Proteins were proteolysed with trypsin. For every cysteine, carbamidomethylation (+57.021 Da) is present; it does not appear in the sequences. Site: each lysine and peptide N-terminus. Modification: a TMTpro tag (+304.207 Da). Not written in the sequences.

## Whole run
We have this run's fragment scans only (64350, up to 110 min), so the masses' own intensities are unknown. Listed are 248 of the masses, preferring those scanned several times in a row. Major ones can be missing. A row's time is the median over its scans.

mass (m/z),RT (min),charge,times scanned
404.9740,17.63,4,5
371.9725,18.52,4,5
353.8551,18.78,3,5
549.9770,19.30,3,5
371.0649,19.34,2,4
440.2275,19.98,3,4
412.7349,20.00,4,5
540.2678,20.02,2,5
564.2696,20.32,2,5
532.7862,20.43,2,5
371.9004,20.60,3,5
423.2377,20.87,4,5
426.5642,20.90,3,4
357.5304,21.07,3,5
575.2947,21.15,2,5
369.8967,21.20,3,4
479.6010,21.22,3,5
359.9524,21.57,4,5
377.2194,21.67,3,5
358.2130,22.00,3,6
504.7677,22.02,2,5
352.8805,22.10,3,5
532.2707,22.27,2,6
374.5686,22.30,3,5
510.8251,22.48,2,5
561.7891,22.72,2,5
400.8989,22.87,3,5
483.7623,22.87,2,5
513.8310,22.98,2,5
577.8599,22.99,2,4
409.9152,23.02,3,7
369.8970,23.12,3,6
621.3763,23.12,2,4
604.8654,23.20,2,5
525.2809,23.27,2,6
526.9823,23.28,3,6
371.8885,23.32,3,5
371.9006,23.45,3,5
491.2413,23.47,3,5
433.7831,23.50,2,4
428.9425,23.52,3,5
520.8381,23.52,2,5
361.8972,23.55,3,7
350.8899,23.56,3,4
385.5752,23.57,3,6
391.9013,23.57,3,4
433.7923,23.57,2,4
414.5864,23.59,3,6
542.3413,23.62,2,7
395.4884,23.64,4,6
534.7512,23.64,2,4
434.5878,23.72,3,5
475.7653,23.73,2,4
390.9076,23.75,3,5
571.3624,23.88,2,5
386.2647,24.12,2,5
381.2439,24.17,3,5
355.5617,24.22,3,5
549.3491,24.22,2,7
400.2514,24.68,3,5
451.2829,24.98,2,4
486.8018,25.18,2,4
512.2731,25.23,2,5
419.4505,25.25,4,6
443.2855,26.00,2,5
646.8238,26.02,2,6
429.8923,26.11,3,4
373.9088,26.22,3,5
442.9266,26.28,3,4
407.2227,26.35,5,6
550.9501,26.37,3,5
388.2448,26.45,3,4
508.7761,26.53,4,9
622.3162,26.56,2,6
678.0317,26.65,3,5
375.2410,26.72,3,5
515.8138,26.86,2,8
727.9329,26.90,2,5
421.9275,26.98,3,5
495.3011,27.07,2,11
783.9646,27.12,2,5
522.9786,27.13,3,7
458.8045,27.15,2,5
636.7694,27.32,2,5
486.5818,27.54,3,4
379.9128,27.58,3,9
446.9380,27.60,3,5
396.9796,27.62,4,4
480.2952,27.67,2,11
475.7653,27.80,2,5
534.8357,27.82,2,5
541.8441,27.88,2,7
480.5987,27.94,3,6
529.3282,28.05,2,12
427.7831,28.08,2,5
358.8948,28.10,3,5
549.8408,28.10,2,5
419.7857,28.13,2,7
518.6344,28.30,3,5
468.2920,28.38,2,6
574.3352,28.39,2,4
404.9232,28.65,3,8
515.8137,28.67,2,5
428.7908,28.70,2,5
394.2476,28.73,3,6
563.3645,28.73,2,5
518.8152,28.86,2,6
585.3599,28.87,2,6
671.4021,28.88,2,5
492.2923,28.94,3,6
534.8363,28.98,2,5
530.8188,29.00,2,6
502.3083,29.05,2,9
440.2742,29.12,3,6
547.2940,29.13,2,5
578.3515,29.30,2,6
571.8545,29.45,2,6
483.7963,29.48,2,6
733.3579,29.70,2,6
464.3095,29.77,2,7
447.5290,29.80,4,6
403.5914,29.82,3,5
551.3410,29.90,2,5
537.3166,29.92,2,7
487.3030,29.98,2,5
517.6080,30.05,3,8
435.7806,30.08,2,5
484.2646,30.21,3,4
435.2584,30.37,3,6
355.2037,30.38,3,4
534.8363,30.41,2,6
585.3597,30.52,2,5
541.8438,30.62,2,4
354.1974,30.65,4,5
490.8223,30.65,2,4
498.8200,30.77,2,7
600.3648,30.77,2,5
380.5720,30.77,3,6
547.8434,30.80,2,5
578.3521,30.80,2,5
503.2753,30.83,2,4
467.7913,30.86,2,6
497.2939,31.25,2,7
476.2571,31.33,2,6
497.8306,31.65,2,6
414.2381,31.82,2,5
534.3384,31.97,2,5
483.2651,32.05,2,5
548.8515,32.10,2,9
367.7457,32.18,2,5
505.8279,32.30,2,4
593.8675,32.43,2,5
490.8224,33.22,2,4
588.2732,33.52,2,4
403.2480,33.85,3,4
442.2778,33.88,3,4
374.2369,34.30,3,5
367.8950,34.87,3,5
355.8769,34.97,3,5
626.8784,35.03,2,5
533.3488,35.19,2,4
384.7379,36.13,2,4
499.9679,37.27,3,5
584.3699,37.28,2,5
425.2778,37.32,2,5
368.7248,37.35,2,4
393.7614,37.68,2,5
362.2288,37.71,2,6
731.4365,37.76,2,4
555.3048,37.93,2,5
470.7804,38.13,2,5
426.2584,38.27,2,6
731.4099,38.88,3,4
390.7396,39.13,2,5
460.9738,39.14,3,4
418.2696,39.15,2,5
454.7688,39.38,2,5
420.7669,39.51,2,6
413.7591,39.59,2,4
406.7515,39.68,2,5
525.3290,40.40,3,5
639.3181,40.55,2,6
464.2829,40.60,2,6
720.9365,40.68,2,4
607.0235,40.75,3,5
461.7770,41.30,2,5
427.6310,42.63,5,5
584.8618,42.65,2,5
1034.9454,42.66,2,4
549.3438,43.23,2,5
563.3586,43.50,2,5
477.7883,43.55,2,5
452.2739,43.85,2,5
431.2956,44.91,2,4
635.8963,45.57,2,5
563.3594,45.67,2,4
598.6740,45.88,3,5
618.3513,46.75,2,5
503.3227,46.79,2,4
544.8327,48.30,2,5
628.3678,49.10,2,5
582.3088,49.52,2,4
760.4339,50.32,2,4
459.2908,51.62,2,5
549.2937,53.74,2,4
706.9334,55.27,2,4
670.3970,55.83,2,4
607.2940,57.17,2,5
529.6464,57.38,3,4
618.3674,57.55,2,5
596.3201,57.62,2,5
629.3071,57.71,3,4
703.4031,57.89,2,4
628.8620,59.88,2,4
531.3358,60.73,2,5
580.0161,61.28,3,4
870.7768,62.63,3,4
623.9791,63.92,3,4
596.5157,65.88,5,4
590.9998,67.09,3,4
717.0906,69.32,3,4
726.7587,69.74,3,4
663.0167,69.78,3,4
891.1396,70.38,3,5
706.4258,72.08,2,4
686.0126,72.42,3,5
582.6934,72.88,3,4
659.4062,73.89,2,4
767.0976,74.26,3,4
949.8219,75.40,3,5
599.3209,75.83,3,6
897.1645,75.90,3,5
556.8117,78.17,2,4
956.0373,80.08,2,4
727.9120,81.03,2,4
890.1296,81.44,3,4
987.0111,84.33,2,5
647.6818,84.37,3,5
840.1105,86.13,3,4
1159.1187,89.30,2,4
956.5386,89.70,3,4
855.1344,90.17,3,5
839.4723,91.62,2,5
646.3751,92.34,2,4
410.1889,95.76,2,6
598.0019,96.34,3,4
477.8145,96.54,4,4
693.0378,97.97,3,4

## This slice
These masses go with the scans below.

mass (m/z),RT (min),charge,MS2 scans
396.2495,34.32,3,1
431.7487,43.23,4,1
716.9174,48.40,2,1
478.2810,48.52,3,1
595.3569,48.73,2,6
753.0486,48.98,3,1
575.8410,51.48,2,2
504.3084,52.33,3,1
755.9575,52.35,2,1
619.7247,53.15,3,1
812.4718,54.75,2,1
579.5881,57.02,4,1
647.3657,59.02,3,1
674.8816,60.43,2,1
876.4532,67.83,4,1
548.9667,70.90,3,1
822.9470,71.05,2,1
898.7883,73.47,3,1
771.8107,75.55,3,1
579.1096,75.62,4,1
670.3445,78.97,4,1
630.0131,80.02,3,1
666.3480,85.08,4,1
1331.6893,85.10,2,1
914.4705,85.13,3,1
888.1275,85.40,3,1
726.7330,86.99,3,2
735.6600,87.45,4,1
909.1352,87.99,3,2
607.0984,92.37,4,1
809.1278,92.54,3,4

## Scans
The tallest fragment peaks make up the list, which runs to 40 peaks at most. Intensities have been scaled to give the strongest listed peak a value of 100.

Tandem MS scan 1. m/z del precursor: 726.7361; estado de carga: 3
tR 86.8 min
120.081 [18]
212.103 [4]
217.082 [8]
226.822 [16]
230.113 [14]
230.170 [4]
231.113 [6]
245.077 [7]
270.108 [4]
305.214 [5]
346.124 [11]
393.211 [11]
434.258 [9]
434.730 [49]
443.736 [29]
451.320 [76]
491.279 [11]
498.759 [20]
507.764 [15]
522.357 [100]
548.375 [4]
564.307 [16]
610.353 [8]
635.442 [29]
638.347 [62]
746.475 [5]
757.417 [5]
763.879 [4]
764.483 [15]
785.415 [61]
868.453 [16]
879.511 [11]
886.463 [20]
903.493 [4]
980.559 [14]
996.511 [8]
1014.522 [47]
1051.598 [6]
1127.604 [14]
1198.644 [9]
Putative IDs:
* EGFFTQLATDELAK [very high, 99%]
Peak annotations: 120.081 -> imm F, 212.103 -> internal TQ-H2O, 217.082 -> internal TD, 230.113 -> internal TQ, 245.077 -> internal DE, 305.214 -> whole tag, 346.124 -> internal TDE, 434.258 -> b1, 451.320 -> y1, 491.279 -> b2, 522.357 -> y2, 610.353 -> a3, 635.442 -> y3, 638.347 -> b3, 746.475 -> y4-H2O, 757.417 -> a4, 764.483 -> y4, 785.415 -> b4, 868.453 -> b5-H2O, 879.511 -> y5, 886.463 -> b5, 980.559 -> y6, 996.511 -> b6-H2O, 1014.522 -> b6, 1051.598 -> y7, 1127.604 -> b7, 1198.644 -> b8

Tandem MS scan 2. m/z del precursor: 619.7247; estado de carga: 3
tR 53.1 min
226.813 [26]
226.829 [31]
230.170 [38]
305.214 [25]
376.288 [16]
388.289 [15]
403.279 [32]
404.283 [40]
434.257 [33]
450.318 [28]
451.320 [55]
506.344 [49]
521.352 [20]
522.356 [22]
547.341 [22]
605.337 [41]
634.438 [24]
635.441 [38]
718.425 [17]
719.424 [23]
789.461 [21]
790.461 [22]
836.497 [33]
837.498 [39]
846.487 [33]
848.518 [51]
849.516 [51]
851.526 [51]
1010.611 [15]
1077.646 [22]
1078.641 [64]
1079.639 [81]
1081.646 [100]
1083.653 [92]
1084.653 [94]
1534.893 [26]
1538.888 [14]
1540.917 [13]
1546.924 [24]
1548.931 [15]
Putative IDs:
* EIIADGAKK [high, 90%]
Peak annotations: 305.214 -> whole tag, 434.257 -> b1, 451.320 -> y1, 506.344 -> y4++, 547.341 -> b2, 846.487 -> b5

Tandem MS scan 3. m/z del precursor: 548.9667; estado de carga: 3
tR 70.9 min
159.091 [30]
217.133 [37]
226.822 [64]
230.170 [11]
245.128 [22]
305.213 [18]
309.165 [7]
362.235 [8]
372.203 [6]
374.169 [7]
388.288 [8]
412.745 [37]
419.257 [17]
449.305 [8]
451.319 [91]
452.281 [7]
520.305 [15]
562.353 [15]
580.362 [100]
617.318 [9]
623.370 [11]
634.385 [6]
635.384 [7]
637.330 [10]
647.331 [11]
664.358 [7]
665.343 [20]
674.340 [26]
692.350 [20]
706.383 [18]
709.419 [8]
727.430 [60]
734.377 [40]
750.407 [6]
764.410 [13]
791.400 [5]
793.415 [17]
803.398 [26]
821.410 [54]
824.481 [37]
Putative IDs:
* GGEWSPFEK [very high, 99%]
Peak annotations: 159.091 -> imm W, 217.133 -> internal PF-CO, 245.128 -> internal PF, 305.213 -> whole tag, 362.235 -> b1, 374.169 -> internal PFE, 412.745 -> y4++, 419.257 -> b2, 451.319 -> y1, 520.305 -> a3, 562.353 -> y2-H2O, 580.362 -> y2, 706.383 -> a4, 709.419 -> y3-H2O, 727.430 -> y3, 734.377 -> b4, 793.415 -> a5, 803.398 -> b5-H2O, 821.410 -> b5, 824.481 -> y4

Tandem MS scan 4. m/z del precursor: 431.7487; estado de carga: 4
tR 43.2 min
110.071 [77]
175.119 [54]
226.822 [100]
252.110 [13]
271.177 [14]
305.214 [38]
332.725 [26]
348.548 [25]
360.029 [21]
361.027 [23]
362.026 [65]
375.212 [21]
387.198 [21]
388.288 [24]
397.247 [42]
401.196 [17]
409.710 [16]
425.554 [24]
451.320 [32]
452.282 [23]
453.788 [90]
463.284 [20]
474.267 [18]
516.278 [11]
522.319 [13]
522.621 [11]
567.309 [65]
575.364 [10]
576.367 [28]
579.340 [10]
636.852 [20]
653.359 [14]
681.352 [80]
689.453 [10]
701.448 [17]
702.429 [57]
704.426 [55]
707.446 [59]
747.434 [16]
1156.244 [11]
Putative IDs:
* FDNHLEGRK [very high, 99%]
Peak annotations: 110.071 -> imm H, 252.110 -> internal NH, 305.214 -> whole tag, 332.725 -> y3++, 348.548 -> y6+++, 397.247 -> y4++, 401.196 -> b4-NH3++, 409.710 -> b4++, 451.320 -> y1, 452.282 -> b1, 453.788 -> y5++, 522.319 -> y6++, 567.309 -> b2, 579.340 -> y7++, 636.852 -> y8++, 653.359 -> a3, 681.352 -> b3

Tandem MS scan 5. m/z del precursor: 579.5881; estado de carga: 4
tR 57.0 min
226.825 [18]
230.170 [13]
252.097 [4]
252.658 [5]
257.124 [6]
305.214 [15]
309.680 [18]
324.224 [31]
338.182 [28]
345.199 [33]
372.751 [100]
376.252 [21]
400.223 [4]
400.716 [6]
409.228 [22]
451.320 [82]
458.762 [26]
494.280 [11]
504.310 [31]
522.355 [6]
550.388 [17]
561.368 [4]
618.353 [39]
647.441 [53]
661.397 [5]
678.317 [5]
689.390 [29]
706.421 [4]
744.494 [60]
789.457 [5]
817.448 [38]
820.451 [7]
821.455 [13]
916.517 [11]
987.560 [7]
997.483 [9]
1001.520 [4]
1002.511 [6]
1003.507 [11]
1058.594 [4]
Putative IDs:
* AQNAQVAAGQLGGTPPVK [very high, 99%]
Peak annotations: 257.124 -> internal AGQ, 305.214 -> whole tag, 324.224 -> y3++, 372.751 -> y4++, 376.252 -> b1, 451.320 -> y1, 504.310 -> b2, 550.388 -> y2, 618.353 -> b3, 647.441 -> y3, 661.397 -> a4, 689.390 -> b4, 744.494 -> y4, 789.457 -> a5, 817.448 -> b5, 916.517 -> b6, 987.560 -> b7, 1058.594 -> b8

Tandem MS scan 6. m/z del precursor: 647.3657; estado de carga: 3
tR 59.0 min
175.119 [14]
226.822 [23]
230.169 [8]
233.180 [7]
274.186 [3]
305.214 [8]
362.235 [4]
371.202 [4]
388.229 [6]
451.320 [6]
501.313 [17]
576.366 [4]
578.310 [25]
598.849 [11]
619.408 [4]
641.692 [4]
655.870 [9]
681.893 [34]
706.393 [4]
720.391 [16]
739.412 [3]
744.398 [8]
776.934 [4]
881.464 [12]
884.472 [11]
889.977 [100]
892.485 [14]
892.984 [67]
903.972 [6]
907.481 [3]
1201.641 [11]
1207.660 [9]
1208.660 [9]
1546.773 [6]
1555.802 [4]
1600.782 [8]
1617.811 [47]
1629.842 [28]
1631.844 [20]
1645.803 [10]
Putative IDs:
* GTDWKNEINVR [very high, 99%]
Peak annotations: 175.119 -> y1, 274.186 -> y2, 305.214 -> whole tag, 362.235 -> b1, 371.202 -> y3-NH3, 388.229 -> y3, 501.313 -> y4, 578.310 -> b3, 598.849 -> b5++, 641.692 -> prec-NH3+++, 655.870 -> b6++, 681.893 -> y8++, 720.391 -> b7++, 739.412 -> y9++, 744.398 -> y6, 776.934 -> b8++

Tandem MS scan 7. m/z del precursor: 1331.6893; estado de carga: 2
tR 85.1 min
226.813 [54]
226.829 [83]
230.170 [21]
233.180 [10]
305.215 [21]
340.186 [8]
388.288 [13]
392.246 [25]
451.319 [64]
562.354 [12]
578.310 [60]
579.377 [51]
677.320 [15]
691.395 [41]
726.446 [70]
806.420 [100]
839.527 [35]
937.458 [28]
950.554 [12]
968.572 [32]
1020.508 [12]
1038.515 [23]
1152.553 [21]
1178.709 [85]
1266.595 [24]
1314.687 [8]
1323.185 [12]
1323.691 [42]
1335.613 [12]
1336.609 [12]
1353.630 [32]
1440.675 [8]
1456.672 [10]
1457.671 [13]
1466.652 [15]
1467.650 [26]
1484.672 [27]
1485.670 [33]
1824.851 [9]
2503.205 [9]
Putative IDs:
* SGEIDMTNNSMPIELFQK [very high, 99%]
Peak annotations: 305.215 -> whole tag, 340.186 -> internal PIE, 392.246 -> b1, 451.319 -> y1, 562.354 -> y2-NH3, 578.310 -> b3, 579.377 -> y2, 691.395 -> b4, 726.446 -> y3, 806.420 -> b5, 839.527 -> y4, 937.458 -> b6, 950.554 -> y5-H2O, 968.572 -> y5, 1038.515 -> b7, 1152.553 -> b8, 1178.709 -> y7, 1266.595 -> b9, 1323.185 -> prec-NH3++, 1335.613 -> b10-H2O, 1336.609 -> b10-NH3, 1353.630 -> b10, 1456.672 -> a11, 1457.671 -> a11 iso1, 1466.652 -> b11-H2O, 1467.650 -> b11-NH3, 1484.672 -> b11, 1485.670 -> b11 iso1

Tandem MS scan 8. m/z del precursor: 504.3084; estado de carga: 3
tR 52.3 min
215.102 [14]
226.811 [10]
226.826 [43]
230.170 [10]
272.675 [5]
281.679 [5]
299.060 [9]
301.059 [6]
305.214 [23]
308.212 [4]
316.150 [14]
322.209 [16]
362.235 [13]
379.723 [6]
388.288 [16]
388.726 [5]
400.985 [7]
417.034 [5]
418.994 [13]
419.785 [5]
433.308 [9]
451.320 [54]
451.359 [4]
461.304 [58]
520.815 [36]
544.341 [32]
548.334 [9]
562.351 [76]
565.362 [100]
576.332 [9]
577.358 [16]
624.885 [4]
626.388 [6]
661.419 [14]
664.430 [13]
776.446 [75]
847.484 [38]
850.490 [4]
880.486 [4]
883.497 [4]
Putative IDs:
* GVTVDAVNK [very high, 99%]
Peak annotations: 215.102 -> internal VD, 305.214 -> whole tag, 316.150 -> internal TVD, 362.235 -> b1, 433.308 -> a2, 451.320 -> y1, 461.304 -> b2, 544.341 -> b3-H2O, 548.334 -> y2-NH3, 562.351 -> b3, 565.362 -> y2, 661.419 -> b4, 664.430 -> y3, 776.446 -> b5, 847.484 -> b6, 850.490 -> y5

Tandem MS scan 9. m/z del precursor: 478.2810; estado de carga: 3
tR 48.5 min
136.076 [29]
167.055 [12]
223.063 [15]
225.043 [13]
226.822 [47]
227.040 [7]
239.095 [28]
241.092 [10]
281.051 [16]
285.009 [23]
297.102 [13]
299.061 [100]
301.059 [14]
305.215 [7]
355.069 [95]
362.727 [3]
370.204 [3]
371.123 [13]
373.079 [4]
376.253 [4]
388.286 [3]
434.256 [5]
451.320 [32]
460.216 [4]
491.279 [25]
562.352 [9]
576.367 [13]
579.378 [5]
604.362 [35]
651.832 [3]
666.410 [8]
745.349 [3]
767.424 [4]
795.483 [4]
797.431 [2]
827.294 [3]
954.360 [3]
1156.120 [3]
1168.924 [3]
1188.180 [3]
Putative IDs:
* EGLYSQK [very high, 99%]
Peak annotations: 136.076 -> imm Y, 305.215 -> whole tag, 434.256 -> b1, 451.320 -> y1, 491.279 -> b2, 562.352 -> y2-NH3, 576.367 -> a3, 579.378 -> y2, 604.362 -> b3, 666.410 -> y3, 767.424 -> b4

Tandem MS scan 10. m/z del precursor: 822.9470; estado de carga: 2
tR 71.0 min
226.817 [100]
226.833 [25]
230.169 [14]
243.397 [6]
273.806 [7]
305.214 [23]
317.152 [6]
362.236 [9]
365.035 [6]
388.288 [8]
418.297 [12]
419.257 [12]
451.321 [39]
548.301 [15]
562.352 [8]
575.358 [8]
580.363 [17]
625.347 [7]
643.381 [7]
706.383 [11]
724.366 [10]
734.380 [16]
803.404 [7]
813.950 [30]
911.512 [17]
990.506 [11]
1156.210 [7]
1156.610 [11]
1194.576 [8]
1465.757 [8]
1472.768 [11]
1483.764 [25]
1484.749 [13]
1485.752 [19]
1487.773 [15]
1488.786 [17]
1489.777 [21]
Same neutral mass as scan 3, at another charge and at about the same time. The peaks in common include that scan's b1, b2, b4, y1 and y2.
Putative IDs:
* GGEWSPFEK [very high, 99%]
Peak annotations: 305.214 -> whole tag, 362.236 -> b1, 419.257 -> b2, 451.321 -> y1, 548.301 -> b3, 562.352 -> y2-H2O, 580.363 -> y2, 706.383 -> a4, 734.380 -> b4, 803.404 -> b5-H2O, 813.950 -> prec-H2O++, 911.512 -> y5, 1194.576 -> b8

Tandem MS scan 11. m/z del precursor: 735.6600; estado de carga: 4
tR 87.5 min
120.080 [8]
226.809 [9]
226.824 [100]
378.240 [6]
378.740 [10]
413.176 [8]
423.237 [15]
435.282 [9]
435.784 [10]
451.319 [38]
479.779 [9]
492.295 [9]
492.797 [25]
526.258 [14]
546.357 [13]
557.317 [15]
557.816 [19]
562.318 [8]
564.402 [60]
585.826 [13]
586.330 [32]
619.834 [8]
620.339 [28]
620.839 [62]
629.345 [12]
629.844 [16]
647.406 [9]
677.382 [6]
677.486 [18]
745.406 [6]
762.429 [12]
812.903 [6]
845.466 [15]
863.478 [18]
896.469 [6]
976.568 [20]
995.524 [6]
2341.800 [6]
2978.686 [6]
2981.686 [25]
Putative IDs:
* GAITDTLFEDQEIPNSNLILK [high, 90%]
Peak annotations: 120.080 -> imm F, 413.176 -> internal PNSN, 451.319 -> y1, 526.258 -> internal PNSNL, 546.357 -> b3, 564.402 -> y2, 647.406 -> b4, 677.486 -> y3, 762.429 -> b5, 845.466 -> b6-H2O, 863.478 -> b6, 976.568 -> b7

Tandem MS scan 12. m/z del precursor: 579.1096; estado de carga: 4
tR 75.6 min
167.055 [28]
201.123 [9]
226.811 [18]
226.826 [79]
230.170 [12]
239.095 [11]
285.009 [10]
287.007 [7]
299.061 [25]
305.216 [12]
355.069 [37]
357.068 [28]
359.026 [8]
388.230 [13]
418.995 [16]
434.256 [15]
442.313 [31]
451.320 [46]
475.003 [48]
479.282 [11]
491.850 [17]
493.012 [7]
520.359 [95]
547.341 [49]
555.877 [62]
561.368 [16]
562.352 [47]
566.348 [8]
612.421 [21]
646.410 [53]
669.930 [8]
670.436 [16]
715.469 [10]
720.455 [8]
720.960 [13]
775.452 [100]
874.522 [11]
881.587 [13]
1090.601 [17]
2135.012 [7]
Putative IDs:
* EIVEVTDLAGVKK [very high, 99%]
Peak annotations: 201.123 -> internal VT, 305.216 -> whole tag, 434.256 -> b1, 442.313 -> y2++, 451.320 -> y1, 491.850 -> y3++, 520.359 -> y4++, 547.341 -> b2, 555.877 -> y5++, 612.421 -> y6++, 646.410 -> b3, 669.930 -> y7++, 720.455 -> y8++, 720.960 -> y8++ iso1, 775.452 -> b4, 874.522 -> b5, 1090.601 -> b7

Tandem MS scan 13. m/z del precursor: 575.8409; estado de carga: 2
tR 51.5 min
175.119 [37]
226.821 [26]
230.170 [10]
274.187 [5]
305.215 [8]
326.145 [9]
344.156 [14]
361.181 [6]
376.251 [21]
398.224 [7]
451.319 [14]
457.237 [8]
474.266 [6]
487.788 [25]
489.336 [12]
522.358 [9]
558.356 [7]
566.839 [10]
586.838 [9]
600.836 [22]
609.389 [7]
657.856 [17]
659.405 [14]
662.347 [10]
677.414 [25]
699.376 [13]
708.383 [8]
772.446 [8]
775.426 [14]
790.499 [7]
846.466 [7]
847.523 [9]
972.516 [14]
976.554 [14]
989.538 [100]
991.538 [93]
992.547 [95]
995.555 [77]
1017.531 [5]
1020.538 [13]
Putative IDs:
* ALSTLGER [very high, 99%]
Peak annotations: 175.119 -> y1, 305.215 -> whole tag, 344.156 -> y3-NH3, 361.181 -> y3, 376.251 -> b1, 457.237 -> y4-NH3, 474.266 -> y4, 489.336 -> b2, 558.356 -> b3-H2O, 566.839 -> prec-H2O++, 659.405 -> b4-H2O, 662.347 -> y6, 677.414 -> b4, 775.426 -> y7, 790.499 -> b5, 847.523 -> b6, 976.554 -> b7

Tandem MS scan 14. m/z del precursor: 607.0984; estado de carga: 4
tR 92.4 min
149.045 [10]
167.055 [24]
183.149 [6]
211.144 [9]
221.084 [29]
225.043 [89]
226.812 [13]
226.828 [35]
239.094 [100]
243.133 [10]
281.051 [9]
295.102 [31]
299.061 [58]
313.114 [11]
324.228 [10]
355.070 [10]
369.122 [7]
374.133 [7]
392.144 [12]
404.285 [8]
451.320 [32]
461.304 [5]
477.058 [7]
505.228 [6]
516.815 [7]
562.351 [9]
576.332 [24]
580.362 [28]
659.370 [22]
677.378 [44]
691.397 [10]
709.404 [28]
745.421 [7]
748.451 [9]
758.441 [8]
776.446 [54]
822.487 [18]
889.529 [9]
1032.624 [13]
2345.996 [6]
Putative IDs:
* VGDTVIEFDLPLLEEK [very high, 99%]
Peak annotations: 324.228 -> internal LPL, 374.133 -> internal EFD-H2O, 392.144 -> internal EFD, 404.285 -> b1, 451.320 -> y1, 461.304 -> b2, 505.228 -> internal IEFD, 516.815 -> y6++, 562.351 -> y2-H2O, 576.332 -> b3, 580.362 -> y2, 659.370 -> b4-H2O, 677.378 -> b4, 691.397 -> y3-H2O, 709.404 -> y3, 748.451 -> a5, 758.441 -> b5-H2O, 776.446 -> b5, 822.487 -> y4, 889.529 -> b6, 1032.624 -> y6

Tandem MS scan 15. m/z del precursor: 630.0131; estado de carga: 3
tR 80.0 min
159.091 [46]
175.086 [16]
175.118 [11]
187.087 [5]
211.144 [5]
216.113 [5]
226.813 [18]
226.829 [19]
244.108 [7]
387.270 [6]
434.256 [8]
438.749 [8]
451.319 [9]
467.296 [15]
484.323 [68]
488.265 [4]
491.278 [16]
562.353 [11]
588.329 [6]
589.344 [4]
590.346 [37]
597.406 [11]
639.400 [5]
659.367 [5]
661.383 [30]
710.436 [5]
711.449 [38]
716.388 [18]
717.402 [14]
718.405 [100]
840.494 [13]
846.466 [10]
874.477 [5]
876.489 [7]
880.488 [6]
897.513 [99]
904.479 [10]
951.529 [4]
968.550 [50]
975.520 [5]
Putative IDs:
* EGVAGWSGENLPLVR [very high, 99%]
Peak annotations: 159.091 -> imm W, 175.118 -> y1, 211.144 -> internal LP, 216.113 -> internal GW-CO, 244.108 -> internal GW, 387.270 -> y3, 434.256 -> b1, 467.296 -> y4-NH3, 484.323 -> y4, 491.278 -> b2, 562.353 -> a3, 590.346 -> b3, 597.406 -> y5, 661.383 -> b4, 711.449 -> y6, 718.405 -> b5, 840.494 -> y7, 876.489 -> a6, 880.488 -> y8-NH3, 897.513 -> y8, 904.479 -> b6

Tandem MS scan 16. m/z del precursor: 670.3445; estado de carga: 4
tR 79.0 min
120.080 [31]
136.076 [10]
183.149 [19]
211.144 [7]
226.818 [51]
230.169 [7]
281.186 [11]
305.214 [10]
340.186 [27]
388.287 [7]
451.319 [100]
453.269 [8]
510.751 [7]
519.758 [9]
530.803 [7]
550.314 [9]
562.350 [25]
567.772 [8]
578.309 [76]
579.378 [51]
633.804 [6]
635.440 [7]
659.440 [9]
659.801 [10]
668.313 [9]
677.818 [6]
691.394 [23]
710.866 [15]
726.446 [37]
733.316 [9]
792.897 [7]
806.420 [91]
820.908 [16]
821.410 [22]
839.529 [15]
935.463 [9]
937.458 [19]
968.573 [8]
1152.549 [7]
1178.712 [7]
Against scan 7, this peptide measures about 15.98 Da heavier. Shared peaks include scan 7's b6, b8, y1, y2, y3, y4, y5 and y7.
Putative IDs:
* SGEIDMTNNSM[Oxidation]PIELFQK [very high, 99%]
Peak annotations: 120.080 -> imm F, 183.149 -> internal PI-CO, 211.144 -> internal PI, 305.214 -> whole tag, 340.186 -> internal PIE, 451.319 -> y1, 453.269 -> internal PIEL, 550.314 -> a3, 562.350 -> y2-NH3, 578.309 -> b3, 579.378 -> y2, 691.394 -> b4, 726.446 -> y3, 806.420 -> b5, 839.529 -> y4, 937.458 -> b6, 968.573 -> y5, 1152.549 -> b8, 1178.712 -> y7

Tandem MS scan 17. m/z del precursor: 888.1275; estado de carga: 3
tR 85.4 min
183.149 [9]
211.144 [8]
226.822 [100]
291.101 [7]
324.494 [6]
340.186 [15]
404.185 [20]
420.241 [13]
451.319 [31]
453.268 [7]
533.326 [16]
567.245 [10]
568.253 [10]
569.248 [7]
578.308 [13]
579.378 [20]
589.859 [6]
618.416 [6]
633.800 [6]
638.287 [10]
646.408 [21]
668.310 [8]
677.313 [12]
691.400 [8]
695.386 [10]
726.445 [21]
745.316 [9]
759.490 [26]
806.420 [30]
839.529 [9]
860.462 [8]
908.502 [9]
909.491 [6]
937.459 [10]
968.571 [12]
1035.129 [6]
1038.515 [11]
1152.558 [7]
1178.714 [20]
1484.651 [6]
The same neutral mass as scan 7, in a different charge state and at about the same time. The peaks in common include that scan's b8, b11, y1, y2, y3, y4, y5 and y7.
Putative IDs:
* SGEIDMTNNSMPIELFQK [very high, 99%]
Peak annotations: 340.186 -> internal PIE, 451.319 -> y1, 453.268 -> internal PIEL, 578.308 -> b3, 579.378 -> y2, 589.859 -> y7++, 691.400 -> b4, 726.445 -> y3, 806.420 -> b5, 839.529 -> y4, 937.459 -> b6, 968.571 -> y5, 1038.515 -> b7, 1152.558 -> b8, 1178.714 -> y7, 1484.651 -> b11

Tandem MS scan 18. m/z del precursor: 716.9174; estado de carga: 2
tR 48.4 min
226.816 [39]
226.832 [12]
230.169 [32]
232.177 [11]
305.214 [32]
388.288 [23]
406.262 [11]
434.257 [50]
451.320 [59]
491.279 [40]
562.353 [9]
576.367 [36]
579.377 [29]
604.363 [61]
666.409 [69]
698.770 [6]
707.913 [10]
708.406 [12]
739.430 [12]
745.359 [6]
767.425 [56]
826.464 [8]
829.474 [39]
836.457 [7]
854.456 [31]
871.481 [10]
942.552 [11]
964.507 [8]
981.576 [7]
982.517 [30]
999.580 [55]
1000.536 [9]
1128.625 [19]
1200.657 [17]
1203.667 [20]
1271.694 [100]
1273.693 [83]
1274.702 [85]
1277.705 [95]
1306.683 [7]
The same neutral mass as scan 9, at another charge and at about the same time. The peaks in common include scan 9's b1, b2, b3, b4, y1, y2 and y3.
Putative IDs:
* EGLYSQK [very high, 99%]
Peak annotations: 305.214 -> whole tag, 406.262 -> a1, 434.257 -> b1, 451.320 -> y1, 491.279 -> b2, 562.353 -> y2-NH3, 576.367 -> a3, 579.377 -> y2, 604.363 -> b3, 666.409 -> y3, 707.913 -> prec-H2O++, 708.406 -> prec-NH3++, 739.430 -> a4, 767.425 -> b4, 826.464 -> a5, 829.474 -> y4, 854.456 -> b5, 942.552 -> y5, 964.507 -> b6-H2O, 981.576 -> y6-H2O, 982.517 -> b6, 999.580 -> y6

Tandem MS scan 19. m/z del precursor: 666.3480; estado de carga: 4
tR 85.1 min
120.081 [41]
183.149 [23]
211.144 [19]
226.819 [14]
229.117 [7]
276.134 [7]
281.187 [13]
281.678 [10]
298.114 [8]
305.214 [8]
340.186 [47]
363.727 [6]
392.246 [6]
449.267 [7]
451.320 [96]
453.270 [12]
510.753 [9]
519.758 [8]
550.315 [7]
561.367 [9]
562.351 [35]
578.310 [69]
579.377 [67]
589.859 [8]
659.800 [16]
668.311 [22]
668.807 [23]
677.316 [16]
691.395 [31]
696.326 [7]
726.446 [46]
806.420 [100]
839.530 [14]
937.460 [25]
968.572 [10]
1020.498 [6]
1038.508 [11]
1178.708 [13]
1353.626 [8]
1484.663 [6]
The same neutral mass as scan 7, in a different charge state and at about the same time. The peaks in common include scan 7's b10, b11, y1, y2, y3, y4, y5 and y7.
Putative IDs:
* SGEIDMTNNSMPIELFQK [very high, 99%]
Peak annotations: 120.081 -> imm F, 183.149 -> internal PI-CO, 211.144 -> internal PI, 229.117 -> internal ID, 276.134 -> internal FQ, 281.678 -> y2-NH3++, 305.214 -> whole tag, 340.186 -> internal PIE, 363.727 -> y3++, 392.246 -> b1, 449.267 -> b2, 451.320 -> y1, 453.270 -> internal PIEL, 550.315 -> a3, 561.367 -> y2-H2O, 562.351 -> y2-NH3, 578.310 -> b3, 579.377 -> y2, 589.859 -> y7++, 691.395 -> b4, 726.446 -> y3, 806.420 -> b5, 839.530 -> y4, 937.460 -> b6, 968.572 -> y5, 1020.498 -> b7-H2O, 1038.508 -> b7, 1178.708 -> y7, 1353.626 -> b10, 1484.663 -> b11

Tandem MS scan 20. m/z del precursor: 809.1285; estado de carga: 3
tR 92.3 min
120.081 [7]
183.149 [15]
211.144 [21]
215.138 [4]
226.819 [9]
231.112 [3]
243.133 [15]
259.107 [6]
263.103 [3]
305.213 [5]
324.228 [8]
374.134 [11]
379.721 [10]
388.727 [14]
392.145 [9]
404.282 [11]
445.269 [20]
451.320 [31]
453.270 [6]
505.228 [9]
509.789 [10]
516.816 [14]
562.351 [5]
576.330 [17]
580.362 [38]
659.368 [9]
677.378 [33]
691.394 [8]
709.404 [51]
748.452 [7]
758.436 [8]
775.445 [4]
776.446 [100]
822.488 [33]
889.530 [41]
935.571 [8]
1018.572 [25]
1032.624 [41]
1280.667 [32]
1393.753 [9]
Same neutral mass as scan 14, in a different charge state and at about the same time. Recurring here: that scan's b5, b6, y1, y2, y3, y4, y6 and y6++.
Putative IDs:
* VGDTVIEFDLPLLEEK [very high, 99%]
Peak annotations: 120.081 -> imm F, 183.149 -> internal LP-CO, 211.144 -> internal LP, 215.138 -> internal IE-CO, 243.133 -> internal IE, 263.103 -> internal FD, 305.213 -> whole tag, 324.228 -> internal LPL, 374.134 -> internal EFD-H2O, 392.145 -> internal EFD, 404.282 -> b1, 451.320 -> y1, 453.270 -> internal PLLE, 505.228 -> internal IEFD, 516.816 -> y6++, 562.351 -> y2-H2O, 576.330 -> b3, 580.362 -> y2, 659.368 -> b4-H2O, 677.378 -> b4, 691.394 -> y3-H2O, 709.404 -> y3, 748.452 -> a5, 758.436 -> b5-H2O, 776.446 -> b5, 822.488 -> y4, 889.530 -> b6, 935.571 -> y5, 1018.572 -> b7, 1032.624 -> y6, 1280.667 -> b9, 1393.753 -> b10

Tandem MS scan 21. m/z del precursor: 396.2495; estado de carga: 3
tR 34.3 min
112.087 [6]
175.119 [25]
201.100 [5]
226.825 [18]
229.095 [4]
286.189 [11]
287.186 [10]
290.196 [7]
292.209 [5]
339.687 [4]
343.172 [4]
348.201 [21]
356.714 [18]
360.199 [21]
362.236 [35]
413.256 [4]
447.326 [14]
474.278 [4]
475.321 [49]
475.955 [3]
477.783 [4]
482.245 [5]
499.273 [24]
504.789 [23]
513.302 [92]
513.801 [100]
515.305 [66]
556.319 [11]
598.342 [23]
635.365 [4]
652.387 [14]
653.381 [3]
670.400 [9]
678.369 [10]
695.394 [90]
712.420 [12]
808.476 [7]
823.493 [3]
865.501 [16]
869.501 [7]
Putative IDs:
* GLPVRGQR [high, 95%]
Peak annotations: 112.087 -> imm R-NH3, 175.119 -> y1, 343.172 -> y3-NH3, 348.201 -> y6-NH3++, 356.714 -> y6++, 360.199 -> y3, 362.236 -> b1, 413.256 -> y7++, 447.326 -> a2, 475.321 -> b2, 499.273 -> y4-NH3, 598.342 -> y5-NH3, 695.394 -> y6-NH3, 712.420 -> y6, 808.476 -> y7-NH3

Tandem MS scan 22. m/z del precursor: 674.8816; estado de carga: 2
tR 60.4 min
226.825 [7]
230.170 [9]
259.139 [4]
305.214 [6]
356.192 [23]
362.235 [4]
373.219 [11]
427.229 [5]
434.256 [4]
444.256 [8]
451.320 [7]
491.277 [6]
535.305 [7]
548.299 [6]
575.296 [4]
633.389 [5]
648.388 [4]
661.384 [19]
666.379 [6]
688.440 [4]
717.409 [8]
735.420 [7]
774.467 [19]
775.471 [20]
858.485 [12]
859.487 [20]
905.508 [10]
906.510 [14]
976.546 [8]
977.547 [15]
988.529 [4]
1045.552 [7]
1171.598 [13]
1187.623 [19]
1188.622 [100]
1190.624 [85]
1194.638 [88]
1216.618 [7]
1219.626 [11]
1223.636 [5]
Putative IDs:
* GEGLLMAPTR [very high, 99%]
Peak annotations: 259.139 -> y2-NH3, 305.214 -> whole tag, 356.192 -> y3-NH3, 362.235 -> b1, 373.219 -> y3, 427.229 -> y4-NH3, 444.256 -> y4, 491.277 -> b2, 548.299 -> b3, 575.296 -> y5, 633.389 -> a4, 661.384 -> b4, 774.467 -> b5, 858.485 -> y8, 905.508 -> b6, 976.546 -> b7

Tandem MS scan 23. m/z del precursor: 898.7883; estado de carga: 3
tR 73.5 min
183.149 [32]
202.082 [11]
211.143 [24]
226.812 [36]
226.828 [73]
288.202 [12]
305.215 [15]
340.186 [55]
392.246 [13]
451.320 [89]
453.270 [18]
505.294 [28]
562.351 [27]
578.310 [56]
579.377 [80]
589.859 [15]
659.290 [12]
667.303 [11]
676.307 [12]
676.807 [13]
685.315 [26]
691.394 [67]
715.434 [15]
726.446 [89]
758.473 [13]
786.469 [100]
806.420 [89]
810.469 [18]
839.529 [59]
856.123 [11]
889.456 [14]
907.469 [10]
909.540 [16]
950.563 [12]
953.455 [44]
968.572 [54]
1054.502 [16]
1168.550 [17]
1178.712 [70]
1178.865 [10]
Compared with scan 16, this peptide measures about 15.99 Da heavier. The peaks in common include that scan's b4, b5, y1, y2, y3, y4, y5 and y7. Moved by the same mass: scan 16's b6 to 953.455, b8 to 1168.550.
Putative IDs:
* SGEIDM[Oxidation]TNNSM[Oxidation]PIELFQK [very high, 99%]
Peak annotations: 183.149 -> internal PI-CO, 202.082 -> internal NS, 211.143 -> internal PI, 305.215 -> whole tag, 340.186 -> internal PIE, 392.246 -> b1, 451.320 -> y1, 453.270 -> internal PIEL, 562.351 -> y2-NH3, 578.310 -> b3, 579.377 -> y2, 589.859 -> y7++, 691.394 -> b4, 726.446 -> y3, 806.420 -> b5, 839.529 -> y4, 889.456 -> b6-CH4SO, 950.563 -> y5-H2O, 953.455 -> b6, 968.572 -> y5, 1054.502 -> b7, 1168.550 -> b8, 1178.712 -> y7

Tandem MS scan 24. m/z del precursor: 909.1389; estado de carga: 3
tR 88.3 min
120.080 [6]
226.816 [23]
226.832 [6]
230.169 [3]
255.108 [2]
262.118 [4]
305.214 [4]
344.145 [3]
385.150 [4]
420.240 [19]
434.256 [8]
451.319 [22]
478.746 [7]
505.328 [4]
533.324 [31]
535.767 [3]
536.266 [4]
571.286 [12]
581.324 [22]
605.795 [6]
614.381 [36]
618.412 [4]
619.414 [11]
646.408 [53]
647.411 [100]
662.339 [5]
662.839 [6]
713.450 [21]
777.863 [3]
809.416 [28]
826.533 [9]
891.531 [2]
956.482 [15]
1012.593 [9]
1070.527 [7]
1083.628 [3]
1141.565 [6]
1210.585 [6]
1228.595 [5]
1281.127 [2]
Putative IDs:
* EFPMFNASIDDAAGEIVYK [moderate, 65%]
* EFPMFNASIDDAAGELVYK [very low, 35%]
Peak annotations under the best match: 120.080 -> imm F, 262.118 -> internal FN, 305.214 -> whole tag, 344.145 -> internal IDD, 434.256 -> b1, 451.319 -> y1, 581.324 -> b2, 614.381 -> y2, 713.450 -> y3, 809.416 -> b4, 826.533 -> y4, 956.482 -> b5, 1012.593 -> y6, 1070.527 -> b6, 1083.628 -> y7, 1141.565 -> b7, 1210.585 -> b8-H2O, 1228.595 -> b8

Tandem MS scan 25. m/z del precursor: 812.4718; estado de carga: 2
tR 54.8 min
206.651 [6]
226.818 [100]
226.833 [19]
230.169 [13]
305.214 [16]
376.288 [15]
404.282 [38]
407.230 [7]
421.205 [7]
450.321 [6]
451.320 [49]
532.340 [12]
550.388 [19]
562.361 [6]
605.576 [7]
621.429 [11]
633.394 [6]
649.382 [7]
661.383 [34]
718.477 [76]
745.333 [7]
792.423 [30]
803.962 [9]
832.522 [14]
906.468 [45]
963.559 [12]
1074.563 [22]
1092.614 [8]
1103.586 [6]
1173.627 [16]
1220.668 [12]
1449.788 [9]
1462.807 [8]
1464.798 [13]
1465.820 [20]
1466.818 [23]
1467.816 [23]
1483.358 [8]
Putative IDs:
* VQEMNPAVK [very high, 99%]
Peak annotations: 305.214 -> whole tag, 376.288 -> a1, 404.282 -> b1, 451.320 -> y1, 532.340 -> b2, 550.388 -> y2, 621.429 -> y3, 633.394 -> a3, 661.383 -> b3, 718.477 -> y4, 792.423 -> b4, 803.962 -> prec-NH3++, 832.522 -> y5, 906.468 -> b5, 963.559 -> y6, 1074.563 -> b7, 1092.614 -> y7, 1173.627 -> b8, 1220.668 -> y8

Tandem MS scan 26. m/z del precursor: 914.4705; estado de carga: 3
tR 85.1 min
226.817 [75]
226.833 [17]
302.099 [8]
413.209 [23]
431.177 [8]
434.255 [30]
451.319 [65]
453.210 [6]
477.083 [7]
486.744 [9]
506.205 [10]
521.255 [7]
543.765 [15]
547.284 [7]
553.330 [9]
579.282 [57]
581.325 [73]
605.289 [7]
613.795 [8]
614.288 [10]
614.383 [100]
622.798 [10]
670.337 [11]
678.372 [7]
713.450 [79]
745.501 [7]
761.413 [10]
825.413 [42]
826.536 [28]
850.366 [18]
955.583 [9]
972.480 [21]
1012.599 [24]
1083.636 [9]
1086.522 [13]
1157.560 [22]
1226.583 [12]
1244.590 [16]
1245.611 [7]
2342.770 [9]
Putative IDs:
* EFPM[Oxidation]FNASIDDAAGEIVYK [moderate, 65%]
* EFPM[Oxidation]FNASIDDAAGELVYK [very low, 35%]
Peak annotations under the best match: 302.099 -> internal DDA, 431.177 -> internal SIDD, 434.255 -> b1, 451.319 -> y1, 506.205 -> internal PM[Oxidation]FN, 553.330 -> a2, 581.325 -> b2, 614.383 -> y2, 678.372 -> b3, 713.450 -> y3, 761.413 -> b4-CH4SO, 825.413 -> b4, 826.536 -> y4, 955.583 -> y5, 972.480 -> b5, 1012.599 -> y6, 1083.636 -> y7, 1086.522 -> b6, 1157.560 -> b7, 1226.583 -> b8-H2O, 1244.590 -> b8

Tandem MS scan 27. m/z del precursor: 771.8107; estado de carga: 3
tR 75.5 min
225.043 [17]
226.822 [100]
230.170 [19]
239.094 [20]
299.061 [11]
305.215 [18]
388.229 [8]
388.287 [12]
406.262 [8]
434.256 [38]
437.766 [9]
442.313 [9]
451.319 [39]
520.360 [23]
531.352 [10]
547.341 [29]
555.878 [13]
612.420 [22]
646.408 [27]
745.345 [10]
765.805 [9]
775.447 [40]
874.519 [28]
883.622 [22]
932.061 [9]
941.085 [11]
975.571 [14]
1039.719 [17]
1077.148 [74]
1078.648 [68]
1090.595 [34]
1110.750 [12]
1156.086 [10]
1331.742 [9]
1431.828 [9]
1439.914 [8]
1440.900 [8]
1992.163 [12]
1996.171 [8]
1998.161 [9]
Same neutral mass as scan 12, at another charge and at about the same time. The peaks in common include that scan's b4, b5, b7, y1, y2++, y4++, y5++ and y6++.
Putative IDs:
* EIVEVTDLAGVKK [very high, 99%]
Peak annotations: 305.215 -> whole tag, 406.262 -> a1, 434.256 -> b1, 442.313 -> y2++, 451.319 -> y1, 520.360 -> y4++, 547.341 -> b2, 555.878 -> y5++, 612.420 -> y6++, 646.408 -> b3, 765.805 -> prec-H2O+++, 775.447 -> b4, 874.519 -> b5, 883.622 -> y2, 932.061 -> b12++, 975.571 -> b6, 1039.719 -> y4, 1090.595 -> b7, 1110.750 -> y5, 1331.742 -> b10, 1439.914 -> y8

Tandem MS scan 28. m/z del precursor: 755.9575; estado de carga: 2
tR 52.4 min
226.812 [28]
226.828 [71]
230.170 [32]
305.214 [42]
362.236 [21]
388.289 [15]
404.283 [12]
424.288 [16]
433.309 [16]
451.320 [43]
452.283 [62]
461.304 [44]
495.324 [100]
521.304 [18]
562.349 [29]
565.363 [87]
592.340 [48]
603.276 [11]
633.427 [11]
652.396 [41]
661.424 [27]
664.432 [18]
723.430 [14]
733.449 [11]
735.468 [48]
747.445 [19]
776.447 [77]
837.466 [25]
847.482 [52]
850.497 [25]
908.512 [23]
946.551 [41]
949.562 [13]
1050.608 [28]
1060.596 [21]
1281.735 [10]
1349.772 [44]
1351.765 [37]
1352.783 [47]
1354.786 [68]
The same neutral mass as scan 8, at another charge and at about the same time. Shared peaks include that scan's b3, b4, b5, b6, y1, y2, y3 and y5.
Putative IDs:
* GVTVDAVNK [very high, 99%]
Peak annotations: 305.214 -> whole tag, 362.236 -> b1, 433.309 -> a2, 451.320 -> y1, 461.304 -> b2, 562.349 -> b3, 565.363 -> y2, 633.427 -> a4, 661.424 -> b4, 664.432 -> y3, 735.468 -> y4, 747.445 -> prec-NH3++, 776.447 -> b5, 847.482 -> b6, 850.497 -> y5, 946.551 -> b7, 949.562 -> y6, 1050.608 -> y7, 1060.596 -> b8

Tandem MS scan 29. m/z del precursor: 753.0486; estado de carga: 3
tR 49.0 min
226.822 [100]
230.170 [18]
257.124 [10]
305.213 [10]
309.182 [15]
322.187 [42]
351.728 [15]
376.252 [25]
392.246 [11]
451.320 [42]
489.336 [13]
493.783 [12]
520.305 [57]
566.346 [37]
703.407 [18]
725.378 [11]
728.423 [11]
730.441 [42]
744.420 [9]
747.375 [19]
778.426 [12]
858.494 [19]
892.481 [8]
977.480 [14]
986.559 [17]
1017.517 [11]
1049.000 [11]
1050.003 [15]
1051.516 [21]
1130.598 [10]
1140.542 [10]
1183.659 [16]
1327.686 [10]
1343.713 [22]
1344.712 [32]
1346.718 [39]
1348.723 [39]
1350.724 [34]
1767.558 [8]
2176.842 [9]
Putative IDs:
* SQPIQQMYCNHDK [very high, 99%]
Peak annotations: 305.213 -> whole tag, 392.246 -> b1, 451.320 -> y1, 520.305 -> b2, 566.346 -> y2, 703.407 -> y3, 730.441 -> b4, 747.375 -> prec-NH3+++, 858.494 -> b5, 977.480 -> y5, 986.559 -> b6, 1140.542 -> y6
Likely co-fragmented peptide: ALSSDNYK, charge 2, m/z 753.43; its peaks: 489.336 -> b2, 728.423 -> y3, 778.426 -> b5, 1017.517 -> y6, 1130.598 -> y7

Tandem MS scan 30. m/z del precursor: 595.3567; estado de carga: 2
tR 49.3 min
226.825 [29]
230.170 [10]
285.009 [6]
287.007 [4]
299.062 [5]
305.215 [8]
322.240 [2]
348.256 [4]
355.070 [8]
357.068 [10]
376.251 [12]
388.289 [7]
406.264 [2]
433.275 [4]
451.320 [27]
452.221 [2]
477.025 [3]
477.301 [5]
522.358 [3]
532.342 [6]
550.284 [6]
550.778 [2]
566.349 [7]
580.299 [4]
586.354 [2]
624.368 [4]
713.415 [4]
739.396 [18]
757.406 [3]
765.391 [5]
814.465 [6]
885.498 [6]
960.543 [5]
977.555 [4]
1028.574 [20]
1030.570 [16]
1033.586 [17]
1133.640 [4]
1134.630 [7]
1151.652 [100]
Putative IDs: none found

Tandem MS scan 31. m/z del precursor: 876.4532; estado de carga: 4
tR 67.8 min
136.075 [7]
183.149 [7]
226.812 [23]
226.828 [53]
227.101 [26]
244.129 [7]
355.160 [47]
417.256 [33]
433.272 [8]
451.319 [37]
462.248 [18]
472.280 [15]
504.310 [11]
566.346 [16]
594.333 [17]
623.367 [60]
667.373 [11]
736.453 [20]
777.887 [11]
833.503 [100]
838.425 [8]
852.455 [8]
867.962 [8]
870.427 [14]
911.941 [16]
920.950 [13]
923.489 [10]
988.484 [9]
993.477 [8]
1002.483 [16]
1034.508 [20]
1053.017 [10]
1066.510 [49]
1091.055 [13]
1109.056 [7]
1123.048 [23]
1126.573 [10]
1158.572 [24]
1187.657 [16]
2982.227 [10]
Putative IDs:
* QAYGQALAM[Oxidation]YHGQTYQIAPEQPLGDK [very high, 99%]
Peak annotations: 136.075 -> imm Y, 227.101 -> internal PE, 355.160 -> internal PEQ, 417.256 -> y5++, 433.272 -> b1, 451.319 -> y1, 472.280 -> y6-H2O++, 504.310 -> b2, 566.346 -> y2, 594.333 -> y8++, 623.367 -> y3, 667.373 -> b3, 736.453 -> y4, 777.887 -> b11++, 833.503 -> y5, 852.455 -> b5, 870.427 -> b13++, 911.941 -> b14-H2O++, 920.950 -> b14++, 923.489 -> b6, 993.477 -> b15-H2O++, 1002.483 -> b15++, 1066.510 -> b16++, 1123.048 -> b17++, 1158.572 -> b18++, 1187.657 -> y8

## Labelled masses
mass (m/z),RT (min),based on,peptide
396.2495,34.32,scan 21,GLPVRGQR
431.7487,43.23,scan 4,FDNHLEGRK
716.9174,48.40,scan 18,EGLYSQK
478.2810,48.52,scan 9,EGLYSQK
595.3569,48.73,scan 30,unknown
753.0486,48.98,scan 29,SQPIQQMYCNHDK
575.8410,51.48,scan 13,ALSTLGER
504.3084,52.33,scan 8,GVTVDAVNK
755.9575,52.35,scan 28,GVTVDAVNK
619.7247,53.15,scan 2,EIIADGAKK
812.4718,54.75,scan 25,VQEMNPAVK
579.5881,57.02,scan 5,AQNAQVAAGQLGGTPPVK
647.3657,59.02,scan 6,GTDWKNEINVR
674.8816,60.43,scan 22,GEGLLMAPTR
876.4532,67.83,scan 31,QAYGQALAM[Oxidation]YHGQTYQIAPEQPLGDK
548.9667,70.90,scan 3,GGEWSPFEK
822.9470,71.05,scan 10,GGEWSPFEK
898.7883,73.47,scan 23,SGEIDM[Oxidation]TNNSM[Oxidation]PIELFQK
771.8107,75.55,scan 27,EIVEVTDLAGVKK
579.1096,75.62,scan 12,EIVEVTDLAGVKK
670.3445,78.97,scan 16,SGEIDMTNNSM[Oxidation]PIELFQK
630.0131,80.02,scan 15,EGVAGWSGENLPLVR
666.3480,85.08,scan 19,SGEIDMTNNSMPIELFQK
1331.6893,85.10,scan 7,SGEIDMTNNSMPIELFQK
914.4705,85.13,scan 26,EFPM[Oxidation]FNASIDDAAGEIVYK (I or L uncertain)
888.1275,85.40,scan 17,SGEIDMTNNSMPIELFQK
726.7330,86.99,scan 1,EGFFTQLATDELAK
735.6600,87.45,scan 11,GAITDTLFEDQEIPNSNLILK
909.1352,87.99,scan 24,EFPMFNASIDDAAGEIVYK (I or L uncertain)
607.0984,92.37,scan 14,VGDTVIEFDLPLLEEK
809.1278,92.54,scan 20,VGDTVIEFDLPLLEEK